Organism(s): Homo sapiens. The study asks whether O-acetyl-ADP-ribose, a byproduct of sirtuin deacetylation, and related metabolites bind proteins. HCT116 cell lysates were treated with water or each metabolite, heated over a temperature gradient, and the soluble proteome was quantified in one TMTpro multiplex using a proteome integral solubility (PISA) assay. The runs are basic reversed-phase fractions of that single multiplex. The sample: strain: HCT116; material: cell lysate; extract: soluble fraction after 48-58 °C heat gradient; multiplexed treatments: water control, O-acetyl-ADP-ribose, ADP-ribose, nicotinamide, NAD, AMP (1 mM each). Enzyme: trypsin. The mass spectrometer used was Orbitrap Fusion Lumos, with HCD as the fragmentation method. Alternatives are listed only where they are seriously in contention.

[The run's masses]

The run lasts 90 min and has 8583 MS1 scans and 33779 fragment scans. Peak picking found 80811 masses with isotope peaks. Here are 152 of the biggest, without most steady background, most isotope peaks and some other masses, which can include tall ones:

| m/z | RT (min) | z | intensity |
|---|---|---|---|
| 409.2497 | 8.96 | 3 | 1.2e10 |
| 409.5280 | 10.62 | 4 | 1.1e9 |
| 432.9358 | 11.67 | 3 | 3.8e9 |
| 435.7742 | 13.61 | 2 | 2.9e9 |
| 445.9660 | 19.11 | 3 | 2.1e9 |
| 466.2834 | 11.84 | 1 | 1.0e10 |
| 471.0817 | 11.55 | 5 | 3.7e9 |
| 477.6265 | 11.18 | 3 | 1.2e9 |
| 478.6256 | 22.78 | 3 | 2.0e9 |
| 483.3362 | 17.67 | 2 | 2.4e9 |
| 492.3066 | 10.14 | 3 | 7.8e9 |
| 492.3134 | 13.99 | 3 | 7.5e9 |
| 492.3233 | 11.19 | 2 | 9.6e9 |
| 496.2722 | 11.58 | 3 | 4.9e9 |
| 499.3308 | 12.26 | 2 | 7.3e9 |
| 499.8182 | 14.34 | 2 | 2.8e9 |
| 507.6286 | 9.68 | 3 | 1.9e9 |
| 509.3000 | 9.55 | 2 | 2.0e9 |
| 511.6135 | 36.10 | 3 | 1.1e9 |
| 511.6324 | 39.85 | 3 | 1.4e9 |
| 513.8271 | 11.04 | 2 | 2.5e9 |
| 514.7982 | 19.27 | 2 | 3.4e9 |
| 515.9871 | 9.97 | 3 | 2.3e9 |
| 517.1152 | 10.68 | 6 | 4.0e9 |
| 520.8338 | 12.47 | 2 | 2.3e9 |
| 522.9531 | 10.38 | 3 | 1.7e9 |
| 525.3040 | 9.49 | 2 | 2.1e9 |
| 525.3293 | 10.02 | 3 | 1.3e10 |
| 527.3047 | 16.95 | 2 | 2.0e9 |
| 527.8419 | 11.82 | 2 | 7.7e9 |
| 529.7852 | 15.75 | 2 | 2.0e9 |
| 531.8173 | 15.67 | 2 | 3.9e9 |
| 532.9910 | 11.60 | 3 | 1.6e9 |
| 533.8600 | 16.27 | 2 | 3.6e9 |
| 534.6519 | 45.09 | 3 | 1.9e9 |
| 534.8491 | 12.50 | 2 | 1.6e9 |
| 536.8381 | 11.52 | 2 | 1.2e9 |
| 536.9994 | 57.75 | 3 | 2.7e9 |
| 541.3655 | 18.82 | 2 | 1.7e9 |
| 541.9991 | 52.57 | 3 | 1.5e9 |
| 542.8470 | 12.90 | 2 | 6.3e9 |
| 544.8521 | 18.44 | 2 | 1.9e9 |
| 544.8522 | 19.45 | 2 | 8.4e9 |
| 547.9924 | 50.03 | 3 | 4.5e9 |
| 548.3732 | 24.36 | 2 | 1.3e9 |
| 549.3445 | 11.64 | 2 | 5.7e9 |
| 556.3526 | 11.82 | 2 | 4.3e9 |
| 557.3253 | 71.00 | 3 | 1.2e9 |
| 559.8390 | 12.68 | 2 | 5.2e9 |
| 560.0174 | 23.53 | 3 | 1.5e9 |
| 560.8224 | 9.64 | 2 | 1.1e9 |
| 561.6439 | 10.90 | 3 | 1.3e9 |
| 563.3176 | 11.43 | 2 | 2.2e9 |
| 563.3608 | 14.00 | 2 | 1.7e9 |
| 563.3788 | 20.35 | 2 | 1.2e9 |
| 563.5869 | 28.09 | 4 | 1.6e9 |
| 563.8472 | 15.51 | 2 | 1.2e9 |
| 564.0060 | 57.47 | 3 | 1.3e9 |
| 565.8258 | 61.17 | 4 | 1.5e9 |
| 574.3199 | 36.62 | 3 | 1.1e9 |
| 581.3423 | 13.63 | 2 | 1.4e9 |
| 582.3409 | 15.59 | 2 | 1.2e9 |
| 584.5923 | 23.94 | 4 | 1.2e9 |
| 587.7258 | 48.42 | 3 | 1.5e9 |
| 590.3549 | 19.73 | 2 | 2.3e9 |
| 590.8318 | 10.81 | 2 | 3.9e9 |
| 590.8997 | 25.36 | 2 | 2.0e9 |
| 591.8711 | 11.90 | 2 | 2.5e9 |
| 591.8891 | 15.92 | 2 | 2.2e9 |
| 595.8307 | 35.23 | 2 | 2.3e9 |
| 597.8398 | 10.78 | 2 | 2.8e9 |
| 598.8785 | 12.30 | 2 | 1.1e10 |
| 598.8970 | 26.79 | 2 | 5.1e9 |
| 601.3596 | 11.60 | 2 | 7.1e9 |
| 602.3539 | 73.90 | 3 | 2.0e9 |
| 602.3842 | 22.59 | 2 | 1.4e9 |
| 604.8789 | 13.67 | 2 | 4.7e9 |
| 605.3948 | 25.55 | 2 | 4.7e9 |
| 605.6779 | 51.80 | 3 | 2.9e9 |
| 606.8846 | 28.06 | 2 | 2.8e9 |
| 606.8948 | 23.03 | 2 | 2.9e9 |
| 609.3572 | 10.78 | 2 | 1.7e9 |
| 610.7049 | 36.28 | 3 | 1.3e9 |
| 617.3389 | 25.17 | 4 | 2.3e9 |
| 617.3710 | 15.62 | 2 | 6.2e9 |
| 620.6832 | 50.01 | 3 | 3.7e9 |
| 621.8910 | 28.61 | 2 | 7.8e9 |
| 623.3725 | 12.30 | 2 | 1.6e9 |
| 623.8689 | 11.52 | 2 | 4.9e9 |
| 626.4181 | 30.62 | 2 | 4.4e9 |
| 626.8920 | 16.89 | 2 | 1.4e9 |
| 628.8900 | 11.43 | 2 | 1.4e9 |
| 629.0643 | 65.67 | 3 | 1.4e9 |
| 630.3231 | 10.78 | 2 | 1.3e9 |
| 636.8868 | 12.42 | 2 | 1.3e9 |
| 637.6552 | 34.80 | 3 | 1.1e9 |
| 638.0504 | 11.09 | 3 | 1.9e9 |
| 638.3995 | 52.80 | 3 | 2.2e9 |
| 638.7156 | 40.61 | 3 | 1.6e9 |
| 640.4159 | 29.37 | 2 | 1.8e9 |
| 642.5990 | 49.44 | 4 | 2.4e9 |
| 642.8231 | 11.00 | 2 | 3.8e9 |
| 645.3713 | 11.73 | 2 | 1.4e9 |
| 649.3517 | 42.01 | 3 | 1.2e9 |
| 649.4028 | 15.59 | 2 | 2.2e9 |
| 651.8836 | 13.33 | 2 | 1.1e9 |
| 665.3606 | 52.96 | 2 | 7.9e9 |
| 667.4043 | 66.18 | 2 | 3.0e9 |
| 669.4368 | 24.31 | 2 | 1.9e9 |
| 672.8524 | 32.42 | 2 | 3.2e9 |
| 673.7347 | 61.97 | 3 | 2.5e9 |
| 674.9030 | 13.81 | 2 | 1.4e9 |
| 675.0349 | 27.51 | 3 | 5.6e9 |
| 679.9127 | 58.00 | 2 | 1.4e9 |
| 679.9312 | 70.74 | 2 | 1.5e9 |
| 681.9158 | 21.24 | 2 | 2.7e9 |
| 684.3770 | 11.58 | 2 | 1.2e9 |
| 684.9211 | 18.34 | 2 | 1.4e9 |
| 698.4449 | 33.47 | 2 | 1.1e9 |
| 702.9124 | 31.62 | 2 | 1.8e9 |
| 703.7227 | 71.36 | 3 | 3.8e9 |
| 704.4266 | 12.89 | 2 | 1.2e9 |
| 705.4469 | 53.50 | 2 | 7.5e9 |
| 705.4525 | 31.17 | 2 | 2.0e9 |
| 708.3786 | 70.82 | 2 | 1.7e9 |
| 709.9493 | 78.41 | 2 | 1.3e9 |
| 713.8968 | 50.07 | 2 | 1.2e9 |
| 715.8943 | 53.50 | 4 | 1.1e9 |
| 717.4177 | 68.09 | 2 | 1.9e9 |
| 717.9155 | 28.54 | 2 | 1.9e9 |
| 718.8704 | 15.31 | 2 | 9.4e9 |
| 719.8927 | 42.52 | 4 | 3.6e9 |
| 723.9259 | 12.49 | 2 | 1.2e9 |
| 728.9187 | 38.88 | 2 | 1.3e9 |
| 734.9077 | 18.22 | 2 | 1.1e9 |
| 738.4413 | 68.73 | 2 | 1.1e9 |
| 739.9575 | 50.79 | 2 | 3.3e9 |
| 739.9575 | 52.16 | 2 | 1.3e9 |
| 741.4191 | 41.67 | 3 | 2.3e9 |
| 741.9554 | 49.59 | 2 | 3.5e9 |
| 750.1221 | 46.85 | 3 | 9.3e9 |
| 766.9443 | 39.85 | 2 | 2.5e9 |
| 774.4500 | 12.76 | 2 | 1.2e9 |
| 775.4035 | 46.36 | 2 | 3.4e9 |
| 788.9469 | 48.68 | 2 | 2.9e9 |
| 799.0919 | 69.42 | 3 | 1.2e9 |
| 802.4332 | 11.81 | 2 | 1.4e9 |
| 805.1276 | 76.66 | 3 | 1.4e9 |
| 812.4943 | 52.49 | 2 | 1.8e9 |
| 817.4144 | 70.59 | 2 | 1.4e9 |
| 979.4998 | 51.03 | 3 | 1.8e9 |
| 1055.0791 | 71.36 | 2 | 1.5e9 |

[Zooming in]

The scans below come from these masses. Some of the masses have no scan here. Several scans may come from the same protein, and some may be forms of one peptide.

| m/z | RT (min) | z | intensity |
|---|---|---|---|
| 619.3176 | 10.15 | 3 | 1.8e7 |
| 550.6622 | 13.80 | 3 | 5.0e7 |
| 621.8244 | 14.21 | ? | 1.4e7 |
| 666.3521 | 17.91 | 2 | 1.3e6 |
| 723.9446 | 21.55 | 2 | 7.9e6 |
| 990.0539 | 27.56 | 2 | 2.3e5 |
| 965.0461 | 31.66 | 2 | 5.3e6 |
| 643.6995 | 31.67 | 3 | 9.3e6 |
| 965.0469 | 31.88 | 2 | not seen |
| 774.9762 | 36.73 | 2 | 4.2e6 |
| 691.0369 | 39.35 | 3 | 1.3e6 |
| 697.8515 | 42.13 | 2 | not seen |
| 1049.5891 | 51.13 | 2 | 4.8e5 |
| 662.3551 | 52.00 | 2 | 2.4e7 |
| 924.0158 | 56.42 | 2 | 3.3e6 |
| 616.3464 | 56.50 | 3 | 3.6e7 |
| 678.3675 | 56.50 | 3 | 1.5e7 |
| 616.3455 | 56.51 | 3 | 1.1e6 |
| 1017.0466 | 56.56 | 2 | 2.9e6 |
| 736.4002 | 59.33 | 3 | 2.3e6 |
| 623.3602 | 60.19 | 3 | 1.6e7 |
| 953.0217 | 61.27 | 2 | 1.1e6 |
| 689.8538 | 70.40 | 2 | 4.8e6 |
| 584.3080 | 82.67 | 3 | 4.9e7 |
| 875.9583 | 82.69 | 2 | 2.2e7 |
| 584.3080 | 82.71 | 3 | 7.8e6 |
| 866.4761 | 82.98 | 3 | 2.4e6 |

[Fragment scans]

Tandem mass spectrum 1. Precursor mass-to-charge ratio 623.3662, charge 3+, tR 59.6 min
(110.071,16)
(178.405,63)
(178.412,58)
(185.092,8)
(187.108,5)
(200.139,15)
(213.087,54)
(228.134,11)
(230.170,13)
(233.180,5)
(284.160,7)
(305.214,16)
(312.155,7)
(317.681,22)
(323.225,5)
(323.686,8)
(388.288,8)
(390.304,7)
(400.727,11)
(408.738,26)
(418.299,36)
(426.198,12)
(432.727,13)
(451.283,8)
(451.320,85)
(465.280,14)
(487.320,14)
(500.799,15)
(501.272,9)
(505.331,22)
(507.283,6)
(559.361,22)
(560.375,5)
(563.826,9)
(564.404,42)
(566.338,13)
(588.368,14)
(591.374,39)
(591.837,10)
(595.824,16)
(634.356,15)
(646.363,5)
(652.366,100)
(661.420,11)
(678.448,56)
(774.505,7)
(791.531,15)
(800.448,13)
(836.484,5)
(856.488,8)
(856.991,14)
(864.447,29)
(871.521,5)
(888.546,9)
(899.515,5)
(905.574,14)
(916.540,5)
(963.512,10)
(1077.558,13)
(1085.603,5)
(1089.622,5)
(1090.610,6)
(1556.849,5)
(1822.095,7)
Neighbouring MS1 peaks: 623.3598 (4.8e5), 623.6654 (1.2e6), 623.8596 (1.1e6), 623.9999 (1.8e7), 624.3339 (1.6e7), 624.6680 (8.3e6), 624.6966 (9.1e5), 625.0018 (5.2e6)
ID: [TMTpro]-ISM[Oxidation]PDVNLNLK[TMTpro]
Assignment confidence: 0.99
Competing matches: none in contention
Assigned peaks:
PD-CO internal	185.09
NL-CO internal	200.14
PD internal	213.09
NL internal	228.13
whole tag	305.21
PDV internal	312.16
a1	390.30
b1	418.30
PDVN internal	426.20
y1	451.32
b2-H2O	487.32
b2	505.33
y2	564.40
b3-CH4SO	588.37
b3-H2O	634.36
b3	652.37
y3-NH3	661.42
y3	678.45
y4-NH3	774.51
y4	791.53
b5-CH4SO	800.45
b5	864.45
y5-NH3	888.55
b6-CH4SO	899.52
y5	905.57
b6	963.51
b7	1077.56

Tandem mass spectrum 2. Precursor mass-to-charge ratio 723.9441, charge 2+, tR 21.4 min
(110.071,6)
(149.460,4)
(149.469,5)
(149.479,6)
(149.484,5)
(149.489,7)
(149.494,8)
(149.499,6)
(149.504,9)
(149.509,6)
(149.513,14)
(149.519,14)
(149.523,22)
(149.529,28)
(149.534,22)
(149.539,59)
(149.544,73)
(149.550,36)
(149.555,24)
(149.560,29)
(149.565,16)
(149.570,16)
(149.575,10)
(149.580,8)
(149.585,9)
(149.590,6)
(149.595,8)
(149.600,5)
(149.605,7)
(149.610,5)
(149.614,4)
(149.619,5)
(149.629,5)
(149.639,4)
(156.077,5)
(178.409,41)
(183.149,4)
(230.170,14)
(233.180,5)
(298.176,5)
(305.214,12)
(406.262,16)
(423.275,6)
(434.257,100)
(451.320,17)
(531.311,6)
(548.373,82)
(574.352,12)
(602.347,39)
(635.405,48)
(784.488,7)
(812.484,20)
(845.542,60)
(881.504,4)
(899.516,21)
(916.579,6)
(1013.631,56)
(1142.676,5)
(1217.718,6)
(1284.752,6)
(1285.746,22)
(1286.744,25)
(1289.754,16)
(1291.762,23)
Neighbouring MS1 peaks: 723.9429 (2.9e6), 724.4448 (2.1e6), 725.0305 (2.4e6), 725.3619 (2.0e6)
ID: [TMTpro]-EPALPSPK[TMTpro]
Assignment confidence: 0.50
Competing matches: [TMTpro]-EAPPLSPK[TMTpro] (0.15); [TMTpro]-EAPLPSPK[TMTpro] (0.10); another sequence or form (0.25)
These differ by one swap of neighbours.
Assigned peaks (best match):
LPS internal	298.18
whole tag	305.21
a1	406.26
y5^2+	423.28
b1	434.26
y1	451.32
b2	531.31
y2	548.37
a3	574.35
b3	602.35
y3	635.41
a5	784.49
b5	812.48
y5	845.54
b6-H2O	881.50
b6	899.52
y6	916.58
y7	1013.63

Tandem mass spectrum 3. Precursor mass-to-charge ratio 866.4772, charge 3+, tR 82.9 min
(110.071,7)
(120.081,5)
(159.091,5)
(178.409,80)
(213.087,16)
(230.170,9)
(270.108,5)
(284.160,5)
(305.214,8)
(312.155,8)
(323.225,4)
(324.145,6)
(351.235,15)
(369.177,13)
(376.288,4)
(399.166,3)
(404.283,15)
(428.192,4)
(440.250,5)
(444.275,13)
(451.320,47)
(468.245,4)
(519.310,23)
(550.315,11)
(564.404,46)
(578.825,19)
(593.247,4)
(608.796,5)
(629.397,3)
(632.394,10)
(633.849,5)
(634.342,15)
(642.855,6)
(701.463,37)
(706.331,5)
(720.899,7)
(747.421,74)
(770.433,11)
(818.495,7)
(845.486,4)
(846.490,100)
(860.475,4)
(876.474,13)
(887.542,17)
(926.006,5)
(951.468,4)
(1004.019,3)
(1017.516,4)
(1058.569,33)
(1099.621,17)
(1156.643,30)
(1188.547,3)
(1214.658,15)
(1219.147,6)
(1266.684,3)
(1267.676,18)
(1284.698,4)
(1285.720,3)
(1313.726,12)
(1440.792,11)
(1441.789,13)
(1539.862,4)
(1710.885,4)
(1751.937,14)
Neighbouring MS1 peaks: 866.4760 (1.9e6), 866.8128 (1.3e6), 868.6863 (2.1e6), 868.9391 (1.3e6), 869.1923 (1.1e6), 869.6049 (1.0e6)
ID: [TMTpro]-VDIDVPDVGVQGPDWHLK[TMTpro]
Assignment confidence: 0.99
Competing matches: none in contention
Assigned peaks:
imm H	110.07
imm W	159.09
PD internal	213.09
GPD internal	270.11
whole tag	305.21
DVP internal	312.16
WH internal	324.15
y3^2+	351.24
PDVG internal	369.18
a1	376.29
PDW internal	399.17
b1	404.28
y4^2+	444.28
y1	451.32
PDVGV internal	468.25
b2	519.31
y6^2+	550.32
y2	564.40
y7^2+	578.83
b3	632.39
y8-H2O^2+	633.85
y8-NH3^2+	634.34
y8^2+	642.86
y3	701.46
y10^2+	720.90
b4	747.42
y11^2+	770.43
a5	818.50
b5	846.49
precursor-H2O^3+	860.48
y13^2+	876.47
y4	887.54
y14^2+	926.01
b16^2+	1017.52
b7	1058.57
y6	1099.62
y7	1156.64
b9	1214.66
y8-H2O	1266.68
y8-NH3	1267.68
y8	1284.70
b10	1313.73
y10	1440.79
b11	1441.79
y11	1539.86
b14	1710.89
y13	1751.94

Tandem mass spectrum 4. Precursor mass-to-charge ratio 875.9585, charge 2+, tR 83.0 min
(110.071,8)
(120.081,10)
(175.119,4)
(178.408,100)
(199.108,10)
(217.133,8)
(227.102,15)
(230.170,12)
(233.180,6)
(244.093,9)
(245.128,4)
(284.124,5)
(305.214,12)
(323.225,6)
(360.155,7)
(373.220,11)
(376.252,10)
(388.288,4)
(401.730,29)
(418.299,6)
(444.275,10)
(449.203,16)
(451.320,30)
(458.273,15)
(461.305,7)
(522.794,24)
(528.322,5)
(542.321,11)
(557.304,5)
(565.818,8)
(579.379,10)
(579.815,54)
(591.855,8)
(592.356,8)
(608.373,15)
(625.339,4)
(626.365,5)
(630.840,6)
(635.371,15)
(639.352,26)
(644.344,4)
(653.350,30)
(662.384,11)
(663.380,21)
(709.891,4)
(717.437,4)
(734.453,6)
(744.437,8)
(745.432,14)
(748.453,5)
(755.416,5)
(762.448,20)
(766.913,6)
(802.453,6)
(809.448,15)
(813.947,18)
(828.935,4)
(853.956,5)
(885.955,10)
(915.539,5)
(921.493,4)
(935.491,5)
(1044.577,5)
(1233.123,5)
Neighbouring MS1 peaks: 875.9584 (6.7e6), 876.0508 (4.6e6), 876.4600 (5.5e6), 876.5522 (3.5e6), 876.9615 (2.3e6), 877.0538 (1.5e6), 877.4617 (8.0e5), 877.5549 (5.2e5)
ID: [TMTpro]-GVFHGIENFINEA
Assignment confidence: 0.99
Competing matches: none in contention
Assigned peaks:
imm H	110.07
imm F	120.08
whole tag	305.21
b6^2+	458.27
b2	461.31
b7^2+	522.79
b8^2+	579.82
b3	608.37
b9-H2O^2+	644.34
b9^2+	653.35
b10^2+	709.89
a4	717.44
b4	745.43
b11^2+	766.91
b5	802.45
b6	915.54
b7	1044.58

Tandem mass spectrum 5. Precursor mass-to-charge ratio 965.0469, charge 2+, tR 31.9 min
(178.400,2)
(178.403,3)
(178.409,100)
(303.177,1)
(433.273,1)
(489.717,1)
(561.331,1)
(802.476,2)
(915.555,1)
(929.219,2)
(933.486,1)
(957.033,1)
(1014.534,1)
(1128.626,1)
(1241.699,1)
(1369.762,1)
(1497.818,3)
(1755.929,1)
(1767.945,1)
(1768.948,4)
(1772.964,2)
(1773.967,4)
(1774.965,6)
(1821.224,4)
ID: [TMTpro]-QQQLLNQQVLEQR
Assignment confidence: 0.90
Competing matches: none in contention
Assigned peaks:
y2	303.18
b1	433.27
b2	561.33
b4	802.48
b5	915.56
y8	1014.53

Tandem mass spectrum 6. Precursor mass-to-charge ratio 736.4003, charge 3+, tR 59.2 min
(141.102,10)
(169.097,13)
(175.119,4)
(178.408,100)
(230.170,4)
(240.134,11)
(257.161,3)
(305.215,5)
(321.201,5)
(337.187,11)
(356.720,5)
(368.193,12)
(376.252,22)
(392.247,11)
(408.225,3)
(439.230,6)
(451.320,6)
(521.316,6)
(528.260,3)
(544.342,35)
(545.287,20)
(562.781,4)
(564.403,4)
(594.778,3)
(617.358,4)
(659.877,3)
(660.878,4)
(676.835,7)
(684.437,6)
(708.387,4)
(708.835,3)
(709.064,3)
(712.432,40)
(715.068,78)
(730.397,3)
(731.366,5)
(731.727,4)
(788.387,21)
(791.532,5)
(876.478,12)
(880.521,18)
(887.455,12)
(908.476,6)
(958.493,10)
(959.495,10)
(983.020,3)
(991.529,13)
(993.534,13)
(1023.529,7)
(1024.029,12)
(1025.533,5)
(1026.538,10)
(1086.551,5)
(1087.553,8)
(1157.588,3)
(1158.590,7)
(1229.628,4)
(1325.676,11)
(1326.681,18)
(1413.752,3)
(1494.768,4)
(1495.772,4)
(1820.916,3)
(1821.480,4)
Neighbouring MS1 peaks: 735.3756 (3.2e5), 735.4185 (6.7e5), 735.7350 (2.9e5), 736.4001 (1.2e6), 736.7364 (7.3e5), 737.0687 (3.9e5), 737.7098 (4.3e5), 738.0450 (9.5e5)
ID: [TMTpro]-SPQISM[Oxidation]SDIDLNLK[TMTpro] with a sodium ion in place of a proton (+21.982 Da) (unlocalised)
Assignment confidence: 0.40
Competing matches: another sequence or form (0.60)
Assigned peaks:
whole tag	305.22
b1	392.25
y1	451.32
y2	564.40
b3	617.36
b4-H2O	712.43
precursor-CH4SO^3+	715.07
precursor-H2O^3+	730.40
y4	791.53
y13-CH4SO^2+	876.48
y13^2+	908.48
y10-CH4SO	1413.75

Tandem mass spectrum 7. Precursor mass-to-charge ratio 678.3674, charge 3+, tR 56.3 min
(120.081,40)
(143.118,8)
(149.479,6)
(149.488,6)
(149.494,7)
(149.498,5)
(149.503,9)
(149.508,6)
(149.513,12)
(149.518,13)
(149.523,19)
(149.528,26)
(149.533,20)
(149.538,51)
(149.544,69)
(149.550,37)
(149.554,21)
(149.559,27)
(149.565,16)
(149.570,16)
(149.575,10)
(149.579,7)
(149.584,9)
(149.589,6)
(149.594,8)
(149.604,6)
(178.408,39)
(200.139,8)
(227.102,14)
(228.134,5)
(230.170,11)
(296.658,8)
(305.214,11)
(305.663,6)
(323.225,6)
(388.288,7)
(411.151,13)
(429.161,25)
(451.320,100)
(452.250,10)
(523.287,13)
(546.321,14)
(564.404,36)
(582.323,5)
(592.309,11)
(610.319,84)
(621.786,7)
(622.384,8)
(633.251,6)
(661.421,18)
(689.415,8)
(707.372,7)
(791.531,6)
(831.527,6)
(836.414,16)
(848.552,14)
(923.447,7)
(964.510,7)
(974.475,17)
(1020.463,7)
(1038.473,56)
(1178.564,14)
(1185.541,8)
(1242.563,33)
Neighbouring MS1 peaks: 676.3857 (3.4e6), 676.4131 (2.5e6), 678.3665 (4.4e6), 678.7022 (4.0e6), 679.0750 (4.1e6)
ID: [TMTpro]-M[Oxidation]ASPESDFGINLK[TMTpro]
Assignment confidence: 0.99
Competing matches: none in contention
Assigned peaks:
imm F	120.08
IN-CO internal	200.14
PE internal	227.10
IN internal	228.13
whole tag	305.21
PESD internal	429.16
y1	451.32
b1	452.25
b2	523.29
b3-CH4SO	546.32
y2	564.40
a3	582.32
b3-H2O	592.31
b3	610.32
PESDFG internal	633.25
y3-NH3	661.42
b4	707.37
y4	791.53
y5-NH3	831.53
b5	836.41
y5	848.55
b6	923.45
b7-CH4SO	974.48
b7-H2O	1020.46
b7	1038.47
b9-CH4SO	1178.56
b8	1185.54
b9	1242.56

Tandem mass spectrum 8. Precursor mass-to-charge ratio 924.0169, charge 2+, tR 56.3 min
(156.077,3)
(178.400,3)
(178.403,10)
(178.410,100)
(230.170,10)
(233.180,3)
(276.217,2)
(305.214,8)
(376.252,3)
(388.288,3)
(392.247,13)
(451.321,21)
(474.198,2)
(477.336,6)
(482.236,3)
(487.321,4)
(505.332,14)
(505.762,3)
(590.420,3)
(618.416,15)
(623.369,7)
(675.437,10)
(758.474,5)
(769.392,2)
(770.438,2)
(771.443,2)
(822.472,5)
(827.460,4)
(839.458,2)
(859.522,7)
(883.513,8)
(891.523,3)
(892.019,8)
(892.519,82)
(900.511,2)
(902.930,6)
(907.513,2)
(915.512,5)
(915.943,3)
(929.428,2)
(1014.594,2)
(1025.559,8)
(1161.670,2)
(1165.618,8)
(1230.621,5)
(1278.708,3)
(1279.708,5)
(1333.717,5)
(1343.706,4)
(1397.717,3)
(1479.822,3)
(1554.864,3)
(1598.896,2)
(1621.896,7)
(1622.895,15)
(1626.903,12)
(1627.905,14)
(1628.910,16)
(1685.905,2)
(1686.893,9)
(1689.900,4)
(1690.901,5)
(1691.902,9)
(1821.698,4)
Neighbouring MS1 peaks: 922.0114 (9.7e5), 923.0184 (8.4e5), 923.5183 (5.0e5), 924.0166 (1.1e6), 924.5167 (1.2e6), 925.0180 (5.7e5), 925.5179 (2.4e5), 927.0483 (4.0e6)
ID: [TMTpro]-SILGM[Oxidation]TPGFGDK[TMTpro]
Assignment confidence: 0.99
Competing matches: none in contention
Assigned peaks:
whole tag	305.21
b1	392.25
y1	451.32
PGFGD internal	474.20
a2	477.34
b2-H2O	487.32
b2	505.33
a3	590.42
b3	618.42
y3	623.37
b4	675.44
b5-CH4SO	758.47
y4	770.44
b5	822.47
y5	827.46
b6-CH4SO	859.52
precursor-CH4SO^2+	892.02
y7	1025.56
y9-CH4SO	1165.62
y10-CH4SO	1278.71

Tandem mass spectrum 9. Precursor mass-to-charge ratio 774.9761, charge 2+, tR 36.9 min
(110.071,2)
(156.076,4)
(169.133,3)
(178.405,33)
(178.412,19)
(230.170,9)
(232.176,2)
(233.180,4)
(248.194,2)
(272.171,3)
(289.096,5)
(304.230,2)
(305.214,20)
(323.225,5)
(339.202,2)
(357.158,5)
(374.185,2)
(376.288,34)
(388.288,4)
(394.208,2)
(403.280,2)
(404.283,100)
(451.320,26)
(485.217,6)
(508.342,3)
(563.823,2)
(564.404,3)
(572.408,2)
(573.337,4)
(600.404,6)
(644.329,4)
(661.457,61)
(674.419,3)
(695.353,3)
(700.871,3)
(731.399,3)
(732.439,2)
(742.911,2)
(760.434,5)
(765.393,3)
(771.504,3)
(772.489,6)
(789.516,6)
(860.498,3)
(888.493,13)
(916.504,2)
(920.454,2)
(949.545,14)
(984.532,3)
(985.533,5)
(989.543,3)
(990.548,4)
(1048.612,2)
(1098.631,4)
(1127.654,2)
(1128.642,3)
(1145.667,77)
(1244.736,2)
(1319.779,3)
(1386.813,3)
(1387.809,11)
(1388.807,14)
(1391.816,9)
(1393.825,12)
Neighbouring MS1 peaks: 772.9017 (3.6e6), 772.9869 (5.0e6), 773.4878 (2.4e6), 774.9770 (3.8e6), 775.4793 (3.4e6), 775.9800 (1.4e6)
ID: [TMTpro]-VPVC[Carbamidomethyl]QPLK[TMTpro]
Assignment confidence: 0.99
Competing matches: none in contention
Assigned peaks:
C[Carbamidomethyl]Q internal	289.10
whole tag	305.21
QPL internal	339.20
PVC[Carbamidomethyl] internal	357.16
a1	376.29
b1	404.28
y1	451.32
PVC[Carbamidomethyl]Q internal	485.22
y2	564.40
a3	572.41
y7^2+	573.34
b3	600.40
y3	661.46
PVC[Carbamidomethyl]QPL internal	695.35
a4	732.44
b4	760.43
y4-H2O	771.50
y4-NH3	772.49
y4	789.52
a5	860.50
b5	888.49
y5	949.55
y6	1048.61
b7	1098.63
y7-NH3	1128.64
y7	1145.67

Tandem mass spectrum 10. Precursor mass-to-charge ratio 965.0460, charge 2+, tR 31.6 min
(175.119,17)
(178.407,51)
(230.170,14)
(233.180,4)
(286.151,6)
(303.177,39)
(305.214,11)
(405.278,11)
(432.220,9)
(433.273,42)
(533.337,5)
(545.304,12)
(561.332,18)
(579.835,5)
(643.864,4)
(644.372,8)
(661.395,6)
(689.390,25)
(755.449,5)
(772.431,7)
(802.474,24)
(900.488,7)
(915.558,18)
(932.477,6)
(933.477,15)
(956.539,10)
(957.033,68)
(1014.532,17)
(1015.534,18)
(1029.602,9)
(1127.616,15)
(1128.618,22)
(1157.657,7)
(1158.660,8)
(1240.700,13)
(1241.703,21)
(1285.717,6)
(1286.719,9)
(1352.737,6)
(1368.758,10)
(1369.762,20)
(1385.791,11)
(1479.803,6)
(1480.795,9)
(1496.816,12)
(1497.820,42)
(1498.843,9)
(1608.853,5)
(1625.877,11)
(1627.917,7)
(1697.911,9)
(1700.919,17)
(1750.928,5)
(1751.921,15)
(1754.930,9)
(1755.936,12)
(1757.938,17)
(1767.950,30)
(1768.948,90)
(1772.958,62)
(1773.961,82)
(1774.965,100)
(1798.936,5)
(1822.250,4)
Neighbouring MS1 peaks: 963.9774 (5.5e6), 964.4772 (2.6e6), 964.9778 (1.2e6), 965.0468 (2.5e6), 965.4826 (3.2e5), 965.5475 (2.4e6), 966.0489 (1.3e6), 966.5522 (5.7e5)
Same precursor as scan 5 and at about the same time. The peaks in common include that scan's b1, b2, b4, b5, y2 and y8.
ID: [TMTpro]-QQQLLNQQVLEQR
Assignment confidence: 0.99
Competing matches: none in contention
Assigned peaks:
y1	175.12
y2-NH3	286.15
y2	303.18
whole tag	305.21
a1	405.28
y3	432.22
b1	433.27
a2	533.34
y4	545.30
b2	561.33
y5	644.37
a3	661.40
b3	689.39
y6	772.43
b4	802.47
y7	900.49
b5	915.56
precursor-NH3^2+	956.54
y8	1014.53
y8 iso1	1015.53
b6	1029.60
y9	1127.62
b7	1157.66
b7 iso1	1158.66
y10	1240.70
b8	1285.72
b8 iso1	1286.72
y11	1368.76
y12-NH3	1479.80
y12-NH3 iso1	1480.80
y12	1496.82

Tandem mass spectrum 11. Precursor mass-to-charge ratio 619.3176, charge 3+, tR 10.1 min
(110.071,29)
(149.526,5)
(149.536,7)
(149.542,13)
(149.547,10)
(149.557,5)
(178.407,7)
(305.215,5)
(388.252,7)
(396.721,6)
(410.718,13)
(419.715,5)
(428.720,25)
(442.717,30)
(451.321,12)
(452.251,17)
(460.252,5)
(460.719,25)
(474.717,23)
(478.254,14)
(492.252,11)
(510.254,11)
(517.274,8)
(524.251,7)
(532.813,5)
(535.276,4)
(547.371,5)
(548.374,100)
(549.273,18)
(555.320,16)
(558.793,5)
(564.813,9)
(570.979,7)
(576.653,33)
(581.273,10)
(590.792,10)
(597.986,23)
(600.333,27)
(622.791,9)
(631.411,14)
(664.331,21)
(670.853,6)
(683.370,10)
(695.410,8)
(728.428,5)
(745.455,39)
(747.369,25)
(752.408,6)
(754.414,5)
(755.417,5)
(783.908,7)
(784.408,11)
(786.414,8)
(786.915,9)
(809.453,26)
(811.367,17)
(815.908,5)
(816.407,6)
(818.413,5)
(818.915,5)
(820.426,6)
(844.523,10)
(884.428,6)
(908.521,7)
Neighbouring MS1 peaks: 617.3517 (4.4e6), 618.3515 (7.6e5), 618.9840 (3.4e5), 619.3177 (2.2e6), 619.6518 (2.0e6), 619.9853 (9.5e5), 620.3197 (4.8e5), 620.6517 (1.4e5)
ID: [TMTpro]-M[Dioxidation]PDMHVNM[Oxidation]PK[TMTpro]
Assignment confidence: 0.60
Competing matches: [TMTpro]-MPDM[Dioxidation]HVNM[Oxidation]PK[TMTpro] (0.30)
The doubt is over which residue is modified.
Assigned peaks (best match):
imm H	110.07
whole tag	305.22
y4-NH3^2+	396.72
y1	451.32
b5^2+	474.72
b6^2+	524.25
y2	548.37
b7^2+	581.27
precursor-CH4SO^3+	597.99
y3-CH4SO	631.41
y3	695.41
y4-CH4SO	745.46
y4	809.45
b4	811.37
y5-CH4SO	844.52
y5	908.52

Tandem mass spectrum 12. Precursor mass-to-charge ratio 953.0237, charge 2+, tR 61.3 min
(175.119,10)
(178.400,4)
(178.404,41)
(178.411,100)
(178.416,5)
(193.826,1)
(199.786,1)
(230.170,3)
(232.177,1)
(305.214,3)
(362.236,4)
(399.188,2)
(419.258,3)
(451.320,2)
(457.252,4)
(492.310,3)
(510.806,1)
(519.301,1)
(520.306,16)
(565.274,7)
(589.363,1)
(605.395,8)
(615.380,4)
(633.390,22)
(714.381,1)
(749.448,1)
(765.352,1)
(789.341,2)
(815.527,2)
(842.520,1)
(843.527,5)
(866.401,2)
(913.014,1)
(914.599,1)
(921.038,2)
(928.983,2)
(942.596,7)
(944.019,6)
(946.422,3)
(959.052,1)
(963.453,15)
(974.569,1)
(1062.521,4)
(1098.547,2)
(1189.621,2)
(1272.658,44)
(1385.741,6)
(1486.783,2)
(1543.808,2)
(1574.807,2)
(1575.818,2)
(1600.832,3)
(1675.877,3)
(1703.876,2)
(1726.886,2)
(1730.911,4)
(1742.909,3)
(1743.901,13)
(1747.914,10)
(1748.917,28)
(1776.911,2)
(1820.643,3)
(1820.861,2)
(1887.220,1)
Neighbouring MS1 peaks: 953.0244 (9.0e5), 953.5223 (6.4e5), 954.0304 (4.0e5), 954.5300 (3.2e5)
ID: [TMTpro]-GGTIPIVPTAEFQDR
Assignment confidence: 0.99
Competing matches: none in contention
Assigned peaks:
y1	175.12
whole tag	305.21
b1	362.24
PTAE internal	399.19
b2	419.26
a3	492.31
b3	520.31
y4	565.27
a4	605.40
b4-H2O	615.38
b4	633.39
y6	765.35
a6	815.53
b6	843.53
y7	866.40
a7	914.60
b7	942.60
precursor-H2O^2+	944.02
y8-NH3	946.42
y8	963.45
y9	1062.52
y11	1272.66
y12	1385.74
y13	1486.78
y14	1543.81

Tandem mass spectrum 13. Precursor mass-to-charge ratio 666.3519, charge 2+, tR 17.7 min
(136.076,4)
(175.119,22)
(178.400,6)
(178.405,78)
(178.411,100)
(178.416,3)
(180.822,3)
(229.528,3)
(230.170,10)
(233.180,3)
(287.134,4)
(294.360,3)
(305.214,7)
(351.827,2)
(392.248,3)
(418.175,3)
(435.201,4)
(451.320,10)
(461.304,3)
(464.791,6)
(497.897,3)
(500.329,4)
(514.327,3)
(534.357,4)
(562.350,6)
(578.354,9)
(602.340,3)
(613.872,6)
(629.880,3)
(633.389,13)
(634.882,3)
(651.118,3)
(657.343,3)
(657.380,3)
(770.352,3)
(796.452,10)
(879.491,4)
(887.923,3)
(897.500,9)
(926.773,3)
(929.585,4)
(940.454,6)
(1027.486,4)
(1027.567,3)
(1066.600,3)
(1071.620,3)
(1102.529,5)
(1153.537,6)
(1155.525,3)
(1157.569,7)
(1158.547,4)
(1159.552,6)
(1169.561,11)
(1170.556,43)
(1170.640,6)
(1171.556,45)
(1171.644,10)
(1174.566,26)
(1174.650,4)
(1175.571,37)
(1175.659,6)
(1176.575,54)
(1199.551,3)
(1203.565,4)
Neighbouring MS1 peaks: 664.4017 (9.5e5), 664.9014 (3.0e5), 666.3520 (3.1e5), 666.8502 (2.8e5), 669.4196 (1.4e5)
ID: [TMTpro]-SGLAYTMER
Assignment confidence: 0.99
Competing matches: none in contention
Assigned peaks:
imm Y	136.08
y1	175.12
y2-NH3	287.13
whole tag	305.21
b1	392.25
y3-NH3	418.18
y3	435.20
a3	534.36
b3	562.35
b4	633.39
precursor-H2O^2+	657.34
y6	770.35
b5	796.45
b6-H2O	879.49
b6	897.50
y8	940.45

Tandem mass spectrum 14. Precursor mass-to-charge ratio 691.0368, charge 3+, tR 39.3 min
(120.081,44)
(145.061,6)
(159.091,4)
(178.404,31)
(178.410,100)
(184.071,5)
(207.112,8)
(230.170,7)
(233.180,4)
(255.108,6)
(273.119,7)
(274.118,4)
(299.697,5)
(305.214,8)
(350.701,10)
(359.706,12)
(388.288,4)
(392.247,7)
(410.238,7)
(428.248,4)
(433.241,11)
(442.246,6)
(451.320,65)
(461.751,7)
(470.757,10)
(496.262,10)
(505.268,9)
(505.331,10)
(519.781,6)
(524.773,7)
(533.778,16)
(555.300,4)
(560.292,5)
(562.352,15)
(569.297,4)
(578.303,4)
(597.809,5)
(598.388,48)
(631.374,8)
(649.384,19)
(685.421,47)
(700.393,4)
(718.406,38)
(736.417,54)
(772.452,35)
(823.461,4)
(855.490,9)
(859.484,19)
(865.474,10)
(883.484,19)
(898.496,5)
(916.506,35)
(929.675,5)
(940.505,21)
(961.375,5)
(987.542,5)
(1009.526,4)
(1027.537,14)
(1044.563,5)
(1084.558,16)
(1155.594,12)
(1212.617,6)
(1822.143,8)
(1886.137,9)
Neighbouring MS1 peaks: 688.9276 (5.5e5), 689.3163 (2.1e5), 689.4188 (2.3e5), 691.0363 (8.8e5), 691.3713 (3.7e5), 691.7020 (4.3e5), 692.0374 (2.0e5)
ID: unknown

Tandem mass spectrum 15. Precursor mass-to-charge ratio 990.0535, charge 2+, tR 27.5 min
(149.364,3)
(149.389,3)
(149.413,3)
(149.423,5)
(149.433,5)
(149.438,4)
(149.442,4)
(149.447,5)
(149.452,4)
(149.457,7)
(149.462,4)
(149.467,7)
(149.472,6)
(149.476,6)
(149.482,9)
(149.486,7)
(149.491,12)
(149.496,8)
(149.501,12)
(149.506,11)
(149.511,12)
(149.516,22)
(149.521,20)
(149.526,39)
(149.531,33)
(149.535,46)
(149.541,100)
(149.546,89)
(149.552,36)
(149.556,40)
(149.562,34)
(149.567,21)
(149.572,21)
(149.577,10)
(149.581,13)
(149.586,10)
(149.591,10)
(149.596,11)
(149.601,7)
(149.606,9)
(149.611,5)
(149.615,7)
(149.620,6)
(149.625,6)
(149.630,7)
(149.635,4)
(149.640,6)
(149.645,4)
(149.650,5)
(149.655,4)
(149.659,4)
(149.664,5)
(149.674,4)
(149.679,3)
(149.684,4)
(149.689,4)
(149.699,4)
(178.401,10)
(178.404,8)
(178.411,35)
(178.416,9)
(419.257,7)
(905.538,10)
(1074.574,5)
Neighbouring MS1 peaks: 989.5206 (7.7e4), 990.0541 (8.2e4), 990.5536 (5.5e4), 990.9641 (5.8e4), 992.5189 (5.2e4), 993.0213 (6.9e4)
ID: [TMTpro]-NPTQSLEPNVGSK[TMTpro]
Assignment confidence: 0.60
Competing matches: another sequence or form (0.40)
Assigned peaks:
b1	419.26
y6	905.54
b7	1074.57

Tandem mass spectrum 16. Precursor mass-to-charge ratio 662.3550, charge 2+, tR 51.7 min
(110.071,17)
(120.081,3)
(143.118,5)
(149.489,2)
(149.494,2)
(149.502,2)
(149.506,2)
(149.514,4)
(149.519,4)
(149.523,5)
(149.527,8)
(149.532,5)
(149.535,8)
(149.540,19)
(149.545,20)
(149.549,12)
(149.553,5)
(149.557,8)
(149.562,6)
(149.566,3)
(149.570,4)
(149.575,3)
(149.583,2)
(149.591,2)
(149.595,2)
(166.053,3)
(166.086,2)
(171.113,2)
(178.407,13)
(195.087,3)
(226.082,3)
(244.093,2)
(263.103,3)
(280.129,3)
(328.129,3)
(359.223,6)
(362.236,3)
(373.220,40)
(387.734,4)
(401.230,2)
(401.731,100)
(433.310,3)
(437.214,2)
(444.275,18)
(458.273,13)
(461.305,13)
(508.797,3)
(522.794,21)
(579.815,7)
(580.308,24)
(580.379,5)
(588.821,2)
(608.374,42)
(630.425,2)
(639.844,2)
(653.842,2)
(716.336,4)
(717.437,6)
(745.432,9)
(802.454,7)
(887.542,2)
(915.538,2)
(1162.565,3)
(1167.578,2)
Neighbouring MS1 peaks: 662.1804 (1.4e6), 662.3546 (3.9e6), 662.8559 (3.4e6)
Against scan 4, the neutral mass is about 427.21 Da lighter. The peaks in common include scan 4's b2, b3, b4, b5, b6, b6^2+, b7^2+ and b8^2+.
ID: [TMTpro]-GVFHGIENF
Assignment confidence: 0.99
Competing matches: none in contention
Assigned peaks:
imm H	110.07
imm F	120.08
GI-CO internal	143.12
y1	166.09
GI internal	171.11
HG internal	195.09
EN-H2O internal	226.08
EN internal	244.09
y2-NH3	263.10
y2	280.13
b1	362.24
b4^2+	373.22
b5^2+	401.73
a2	433.31
HGIE internal	437.21
b6^2+	458.27
b2	461.31
b7^2+	522.79
b8^2+	579.82
a3	580.38
b3	608.37
precursor-NH3^2+	653.84
y6	716.34
a4	717.44
b4	745.43
b5	802.45
a6	887.54
b6	915.54

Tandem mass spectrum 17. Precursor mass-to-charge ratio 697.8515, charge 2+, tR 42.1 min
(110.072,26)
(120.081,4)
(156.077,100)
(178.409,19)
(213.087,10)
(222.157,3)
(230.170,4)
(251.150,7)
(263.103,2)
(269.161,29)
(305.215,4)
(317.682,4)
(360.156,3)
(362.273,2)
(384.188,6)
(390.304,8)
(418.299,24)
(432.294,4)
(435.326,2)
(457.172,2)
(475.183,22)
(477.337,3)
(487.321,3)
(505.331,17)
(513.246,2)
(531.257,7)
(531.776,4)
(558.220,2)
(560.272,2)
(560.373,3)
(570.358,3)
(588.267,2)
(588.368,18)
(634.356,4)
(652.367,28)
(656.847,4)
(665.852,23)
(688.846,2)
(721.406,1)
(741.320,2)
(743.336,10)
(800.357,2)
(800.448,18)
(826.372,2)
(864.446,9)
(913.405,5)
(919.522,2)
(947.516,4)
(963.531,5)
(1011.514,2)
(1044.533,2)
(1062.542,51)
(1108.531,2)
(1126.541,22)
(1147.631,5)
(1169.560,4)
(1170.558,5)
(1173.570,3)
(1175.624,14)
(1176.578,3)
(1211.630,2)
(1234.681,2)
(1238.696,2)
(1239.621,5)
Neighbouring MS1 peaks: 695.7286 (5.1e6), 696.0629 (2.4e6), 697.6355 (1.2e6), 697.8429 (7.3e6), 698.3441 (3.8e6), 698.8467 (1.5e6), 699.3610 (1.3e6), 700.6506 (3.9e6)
ID: [TMTpro]-ISM[Oxidation]PDFDLH
Assignment confidence: 0.99
Competing matches: none in contention
Assigned peaks:
imm H	110.07
imm F	120.08
y1	156.08
PD internal	213.09
y2-H2O	251.15
DF internal	263.10
y2	269.16
whole tag	305.22
PDF internal	360.16
y3	384.19
a1	390.30
b1	418.30
PDFD internal	475.18
a2	477.34
b2-H2O	487.32
b2	505.33
y4-H2O	513.25
y4	531.26
PDFDL internal	588.27
b3-CH4SO	588.37
b3-H2O	634.36
b3	652.37
precursor-CH4SO^2+	665.85
precursor-H2O^2+	688.85
y6	743.34
b5-CH4SO	800.45
y7-CH4SO	826.37
b5	864.45
y8-CH4SO	913.41
b6-CH4SO	947.52
b6	1011.51
b7-CH4SO	1062.54
b7-H2O	1108.53
b7	1126.54
b8-CH4SO	1175.62
a8	1211.63
b8	1239.62

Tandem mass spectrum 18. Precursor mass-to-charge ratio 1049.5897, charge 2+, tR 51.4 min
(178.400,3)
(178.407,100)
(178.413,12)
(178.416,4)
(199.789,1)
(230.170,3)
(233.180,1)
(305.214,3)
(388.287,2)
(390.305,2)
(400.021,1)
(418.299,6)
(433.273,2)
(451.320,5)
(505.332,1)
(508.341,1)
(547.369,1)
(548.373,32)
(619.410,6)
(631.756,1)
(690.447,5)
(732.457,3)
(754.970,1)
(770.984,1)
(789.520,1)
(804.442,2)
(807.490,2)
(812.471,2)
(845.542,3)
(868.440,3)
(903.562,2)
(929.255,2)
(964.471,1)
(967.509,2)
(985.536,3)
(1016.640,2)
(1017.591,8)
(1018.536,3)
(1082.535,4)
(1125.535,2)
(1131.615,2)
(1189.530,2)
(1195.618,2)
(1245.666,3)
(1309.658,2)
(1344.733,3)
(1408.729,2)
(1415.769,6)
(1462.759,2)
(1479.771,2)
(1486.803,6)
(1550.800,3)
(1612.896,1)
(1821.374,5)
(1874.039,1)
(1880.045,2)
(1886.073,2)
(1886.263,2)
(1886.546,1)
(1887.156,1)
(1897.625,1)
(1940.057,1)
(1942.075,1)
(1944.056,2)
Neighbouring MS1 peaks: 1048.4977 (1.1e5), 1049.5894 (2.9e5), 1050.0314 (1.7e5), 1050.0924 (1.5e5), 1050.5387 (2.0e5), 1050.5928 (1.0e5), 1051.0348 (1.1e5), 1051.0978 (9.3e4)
ID: [TMTpro]-ISM[Oxidation]SEVDLNVAAPK[TMTpro]
Assignment confidence: 0.99
Competing matches: none in contention
Assigned peaks:
whole tag	305.21
a1	390.31
b1	418.30
y1	451.32
b2	505.33
y2	548.37
y3	619.41
y4	690.45
y5	789.52
b5-CH4SO	804.44
b5	868.44
y6	903.56
b6	967.51
y7	1016.64
precursor-CH4SO^2+	1017.59
b7-CH4SO	1018.54
b7	1082.54
b8-CH4SO	1131.62
b8	1195.62
b9-CH4SO	1245.67
b9	1309.66
b10-CH4SO	1344.73
b10	1408.73
b11-CH4SO	1415.77
b11	1479.77
b12-CH4SO	1486.80
b12	1550.80

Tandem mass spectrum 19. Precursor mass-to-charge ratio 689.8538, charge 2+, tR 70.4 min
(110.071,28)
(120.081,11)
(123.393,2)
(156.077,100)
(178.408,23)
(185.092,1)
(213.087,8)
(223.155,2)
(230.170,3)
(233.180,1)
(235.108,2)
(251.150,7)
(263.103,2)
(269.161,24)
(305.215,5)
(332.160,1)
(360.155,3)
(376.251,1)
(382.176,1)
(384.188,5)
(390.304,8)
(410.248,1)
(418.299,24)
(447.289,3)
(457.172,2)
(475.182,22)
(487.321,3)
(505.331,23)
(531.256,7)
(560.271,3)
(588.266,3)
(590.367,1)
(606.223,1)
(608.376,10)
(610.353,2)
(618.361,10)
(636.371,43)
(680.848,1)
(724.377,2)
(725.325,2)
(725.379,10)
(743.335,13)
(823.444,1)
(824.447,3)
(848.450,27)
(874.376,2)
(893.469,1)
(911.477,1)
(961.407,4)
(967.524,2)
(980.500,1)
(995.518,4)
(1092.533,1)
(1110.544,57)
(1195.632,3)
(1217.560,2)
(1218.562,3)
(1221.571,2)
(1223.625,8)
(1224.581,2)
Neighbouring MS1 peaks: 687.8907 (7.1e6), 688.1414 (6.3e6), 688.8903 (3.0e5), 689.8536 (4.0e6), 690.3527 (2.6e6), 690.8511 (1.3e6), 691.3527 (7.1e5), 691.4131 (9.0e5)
Against scan 17, this peptide measures about 16.00 Da lighter. Recurring here: that scan's b1, b2, y1, y2, y3, y4 and y6. Shifted by that mass: that scan's b3 to 636.37, b5 to 848.45, b6 to 995.52, b7 to 1110.54, b8 to 1223.63.
ID: [TMTpro]-ISMPDFDLH
Assignment confidence: 0.99
Competing matches: none in contention
Assigned peaks:
imm H	110.07
imm F	120.08
y1	156.08
PD-CO internal	185.09
PD internal	213.09
DF-CO internal	235.11
y2-H2O	251.15
DF internal	263.10
y2	269.16
whole tag	305.22
PDF internal	360.16
y3	384.19
a1	390.30
b1	418.30
PDFD internal	475.18
b2-H2O	487.32
b2	505.33
y4	531.26
PDFDL internal	588.27
a3	608.38
b3-H2O	618.36
b3	636.37
precursor-H2O^2+	680.85
y6-H2O	725.33
y6	743.34
b5	848.45
y7	874.38
y8	961.41
a6	967.52
b6	995.52
b7-H2O	1092.53
b7	1110.54
a8	1195.63
b8	1223.63

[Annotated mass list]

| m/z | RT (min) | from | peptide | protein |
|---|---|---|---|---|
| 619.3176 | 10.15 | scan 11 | [TMTpro]-M[Dioxidation]PDMHVNM[Oxidation]PK[TMTpro] (site uncertain) | AHNAK |
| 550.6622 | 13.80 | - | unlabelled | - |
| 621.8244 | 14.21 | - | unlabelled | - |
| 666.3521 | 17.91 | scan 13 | [TMTpro]-SGLAYTMER | GLUD1 |
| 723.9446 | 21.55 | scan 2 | [TMTpro]-EPALPSPK[TMTpro] (uncertain) | - |
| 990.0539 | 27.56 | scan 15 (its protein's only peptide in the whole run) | [TMTpro]-NPTQSLEPNVGSK[TMTpro] (uncertain) | FAM171B, if the peptide is right (rests on one peptide) |
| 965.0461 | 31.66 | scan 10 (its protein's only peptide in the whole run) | [TMTpro]-QQQLLNQQVLEQR | RFXAP (rests on one peptide) |
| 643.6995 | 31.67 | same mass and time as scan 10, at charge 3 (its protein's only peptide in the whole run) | [TMTpro]-QQQLLNQQVLEQR | RFXAP (rests on one peptide) |
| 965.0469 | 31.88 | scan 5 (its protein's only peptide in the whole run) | [TMTpro]-QQQLLNQQVLEQR | RFXAP (rests on one peptide) |
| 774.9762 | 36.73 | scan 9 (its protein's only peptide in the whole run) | [TMTpro]-VPVC[Carbamidomethyl]QPLK[TMTpro] | ZNF687 (rests on one peptide) |
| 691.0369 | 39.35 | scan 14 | unlabelled | - |
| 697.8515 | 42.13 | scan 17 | [TMTpro]-ISM[Oxidation]PDFDLH | AHNAK |
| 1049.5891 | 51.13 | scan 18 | [TMTpro]-ISM[Oxidation]SEVDLNVAAPK[TMTpro] | AHNAK |
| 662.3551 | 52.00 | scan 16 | [TMTpro]-GVFHGIENF | GLUD1 (or a close relative) |
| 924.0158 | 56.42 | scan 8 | [TMTpro]-SILGM[Oxidation]TPGFGDK[TMTpro] | GLUD1 |
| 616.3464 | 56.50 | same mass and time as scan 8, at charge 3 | [TMTpro]-SILGM[Oxidation]TPGFGDK[TMTpro] | GLUD1 |
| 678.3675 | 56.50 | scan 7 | [TMTpro]-M[Oxidation]ASPESDFGINLK[TMTpro] | AHNAK |
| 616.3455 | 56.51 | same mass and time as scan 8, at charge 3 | [TMTpro]-SILGM[Oxidation]TPGFGDK[TMTpro] | GLUD1 |
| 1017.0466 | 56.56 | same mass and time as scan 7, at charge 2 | [TMTpro]-M[Oxidation]ASPESDFGINLK[TMTpro] | AHNAK |
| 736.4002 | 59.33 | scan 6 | [TMTpro]-SPQISM[Oxidation]SDIDLNLK[TMTpro] with a sodium ion in place of a proton (+21.982 Da) (unlocalised) (only a guess) | AHNAK, if the peptide is right |
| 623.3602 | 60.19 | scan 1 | [TMTpro]-ISM[Oxidation]PDVNLNLK[TMTpro] | AHNAK |
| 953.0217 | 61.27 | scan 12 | [TMTpro]-GGTIPIVPTAEFQDR | GLUD1 |
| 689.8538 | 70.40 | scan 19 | [TMTpro]-ISMPDFDLH | AHNAK |
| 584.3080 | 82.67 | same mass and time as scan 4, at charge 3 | [TMTpro]-GVFHGIENFINEA | GLUD1 (or a close relative) |
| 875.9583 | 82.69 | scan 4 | [TMTpro]-GVFHGIENFINEA | GLUD1 (or a close relative) |
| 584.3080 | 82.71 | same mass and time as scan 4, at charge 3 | [TMTpro]-GVFHGIENFINEA | GLUD1 (or a close relative) |
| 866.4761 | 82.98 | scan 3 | [TMTpro]-VDIDVPDVGVQGPDWHLK[TMTpro] | AHNAK |

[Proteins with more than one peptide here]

- Scans 1, 3, 7, 11, 17, 18 and 19: 6 peptides of Neuroblast differentiation-associated protein AHNAK (AHNAK, Q09666). These scans cover residues 569-582, 2184-2194, 2579-2587, 3004-3021, 3283-3292 and 5550-5562 of its 5890 residues. Scan 6 may belong here too.
- Scans 4, 8, 12, 13 and 16: 5 peptides of Glutamate dehydrogenase 1, mitochondrial (GLUD1, P00367). These scans cover residues 275-287, 291-302, 482-496 and 508-516 of its 558 residues. 2 of the peptides could also come from a close relative.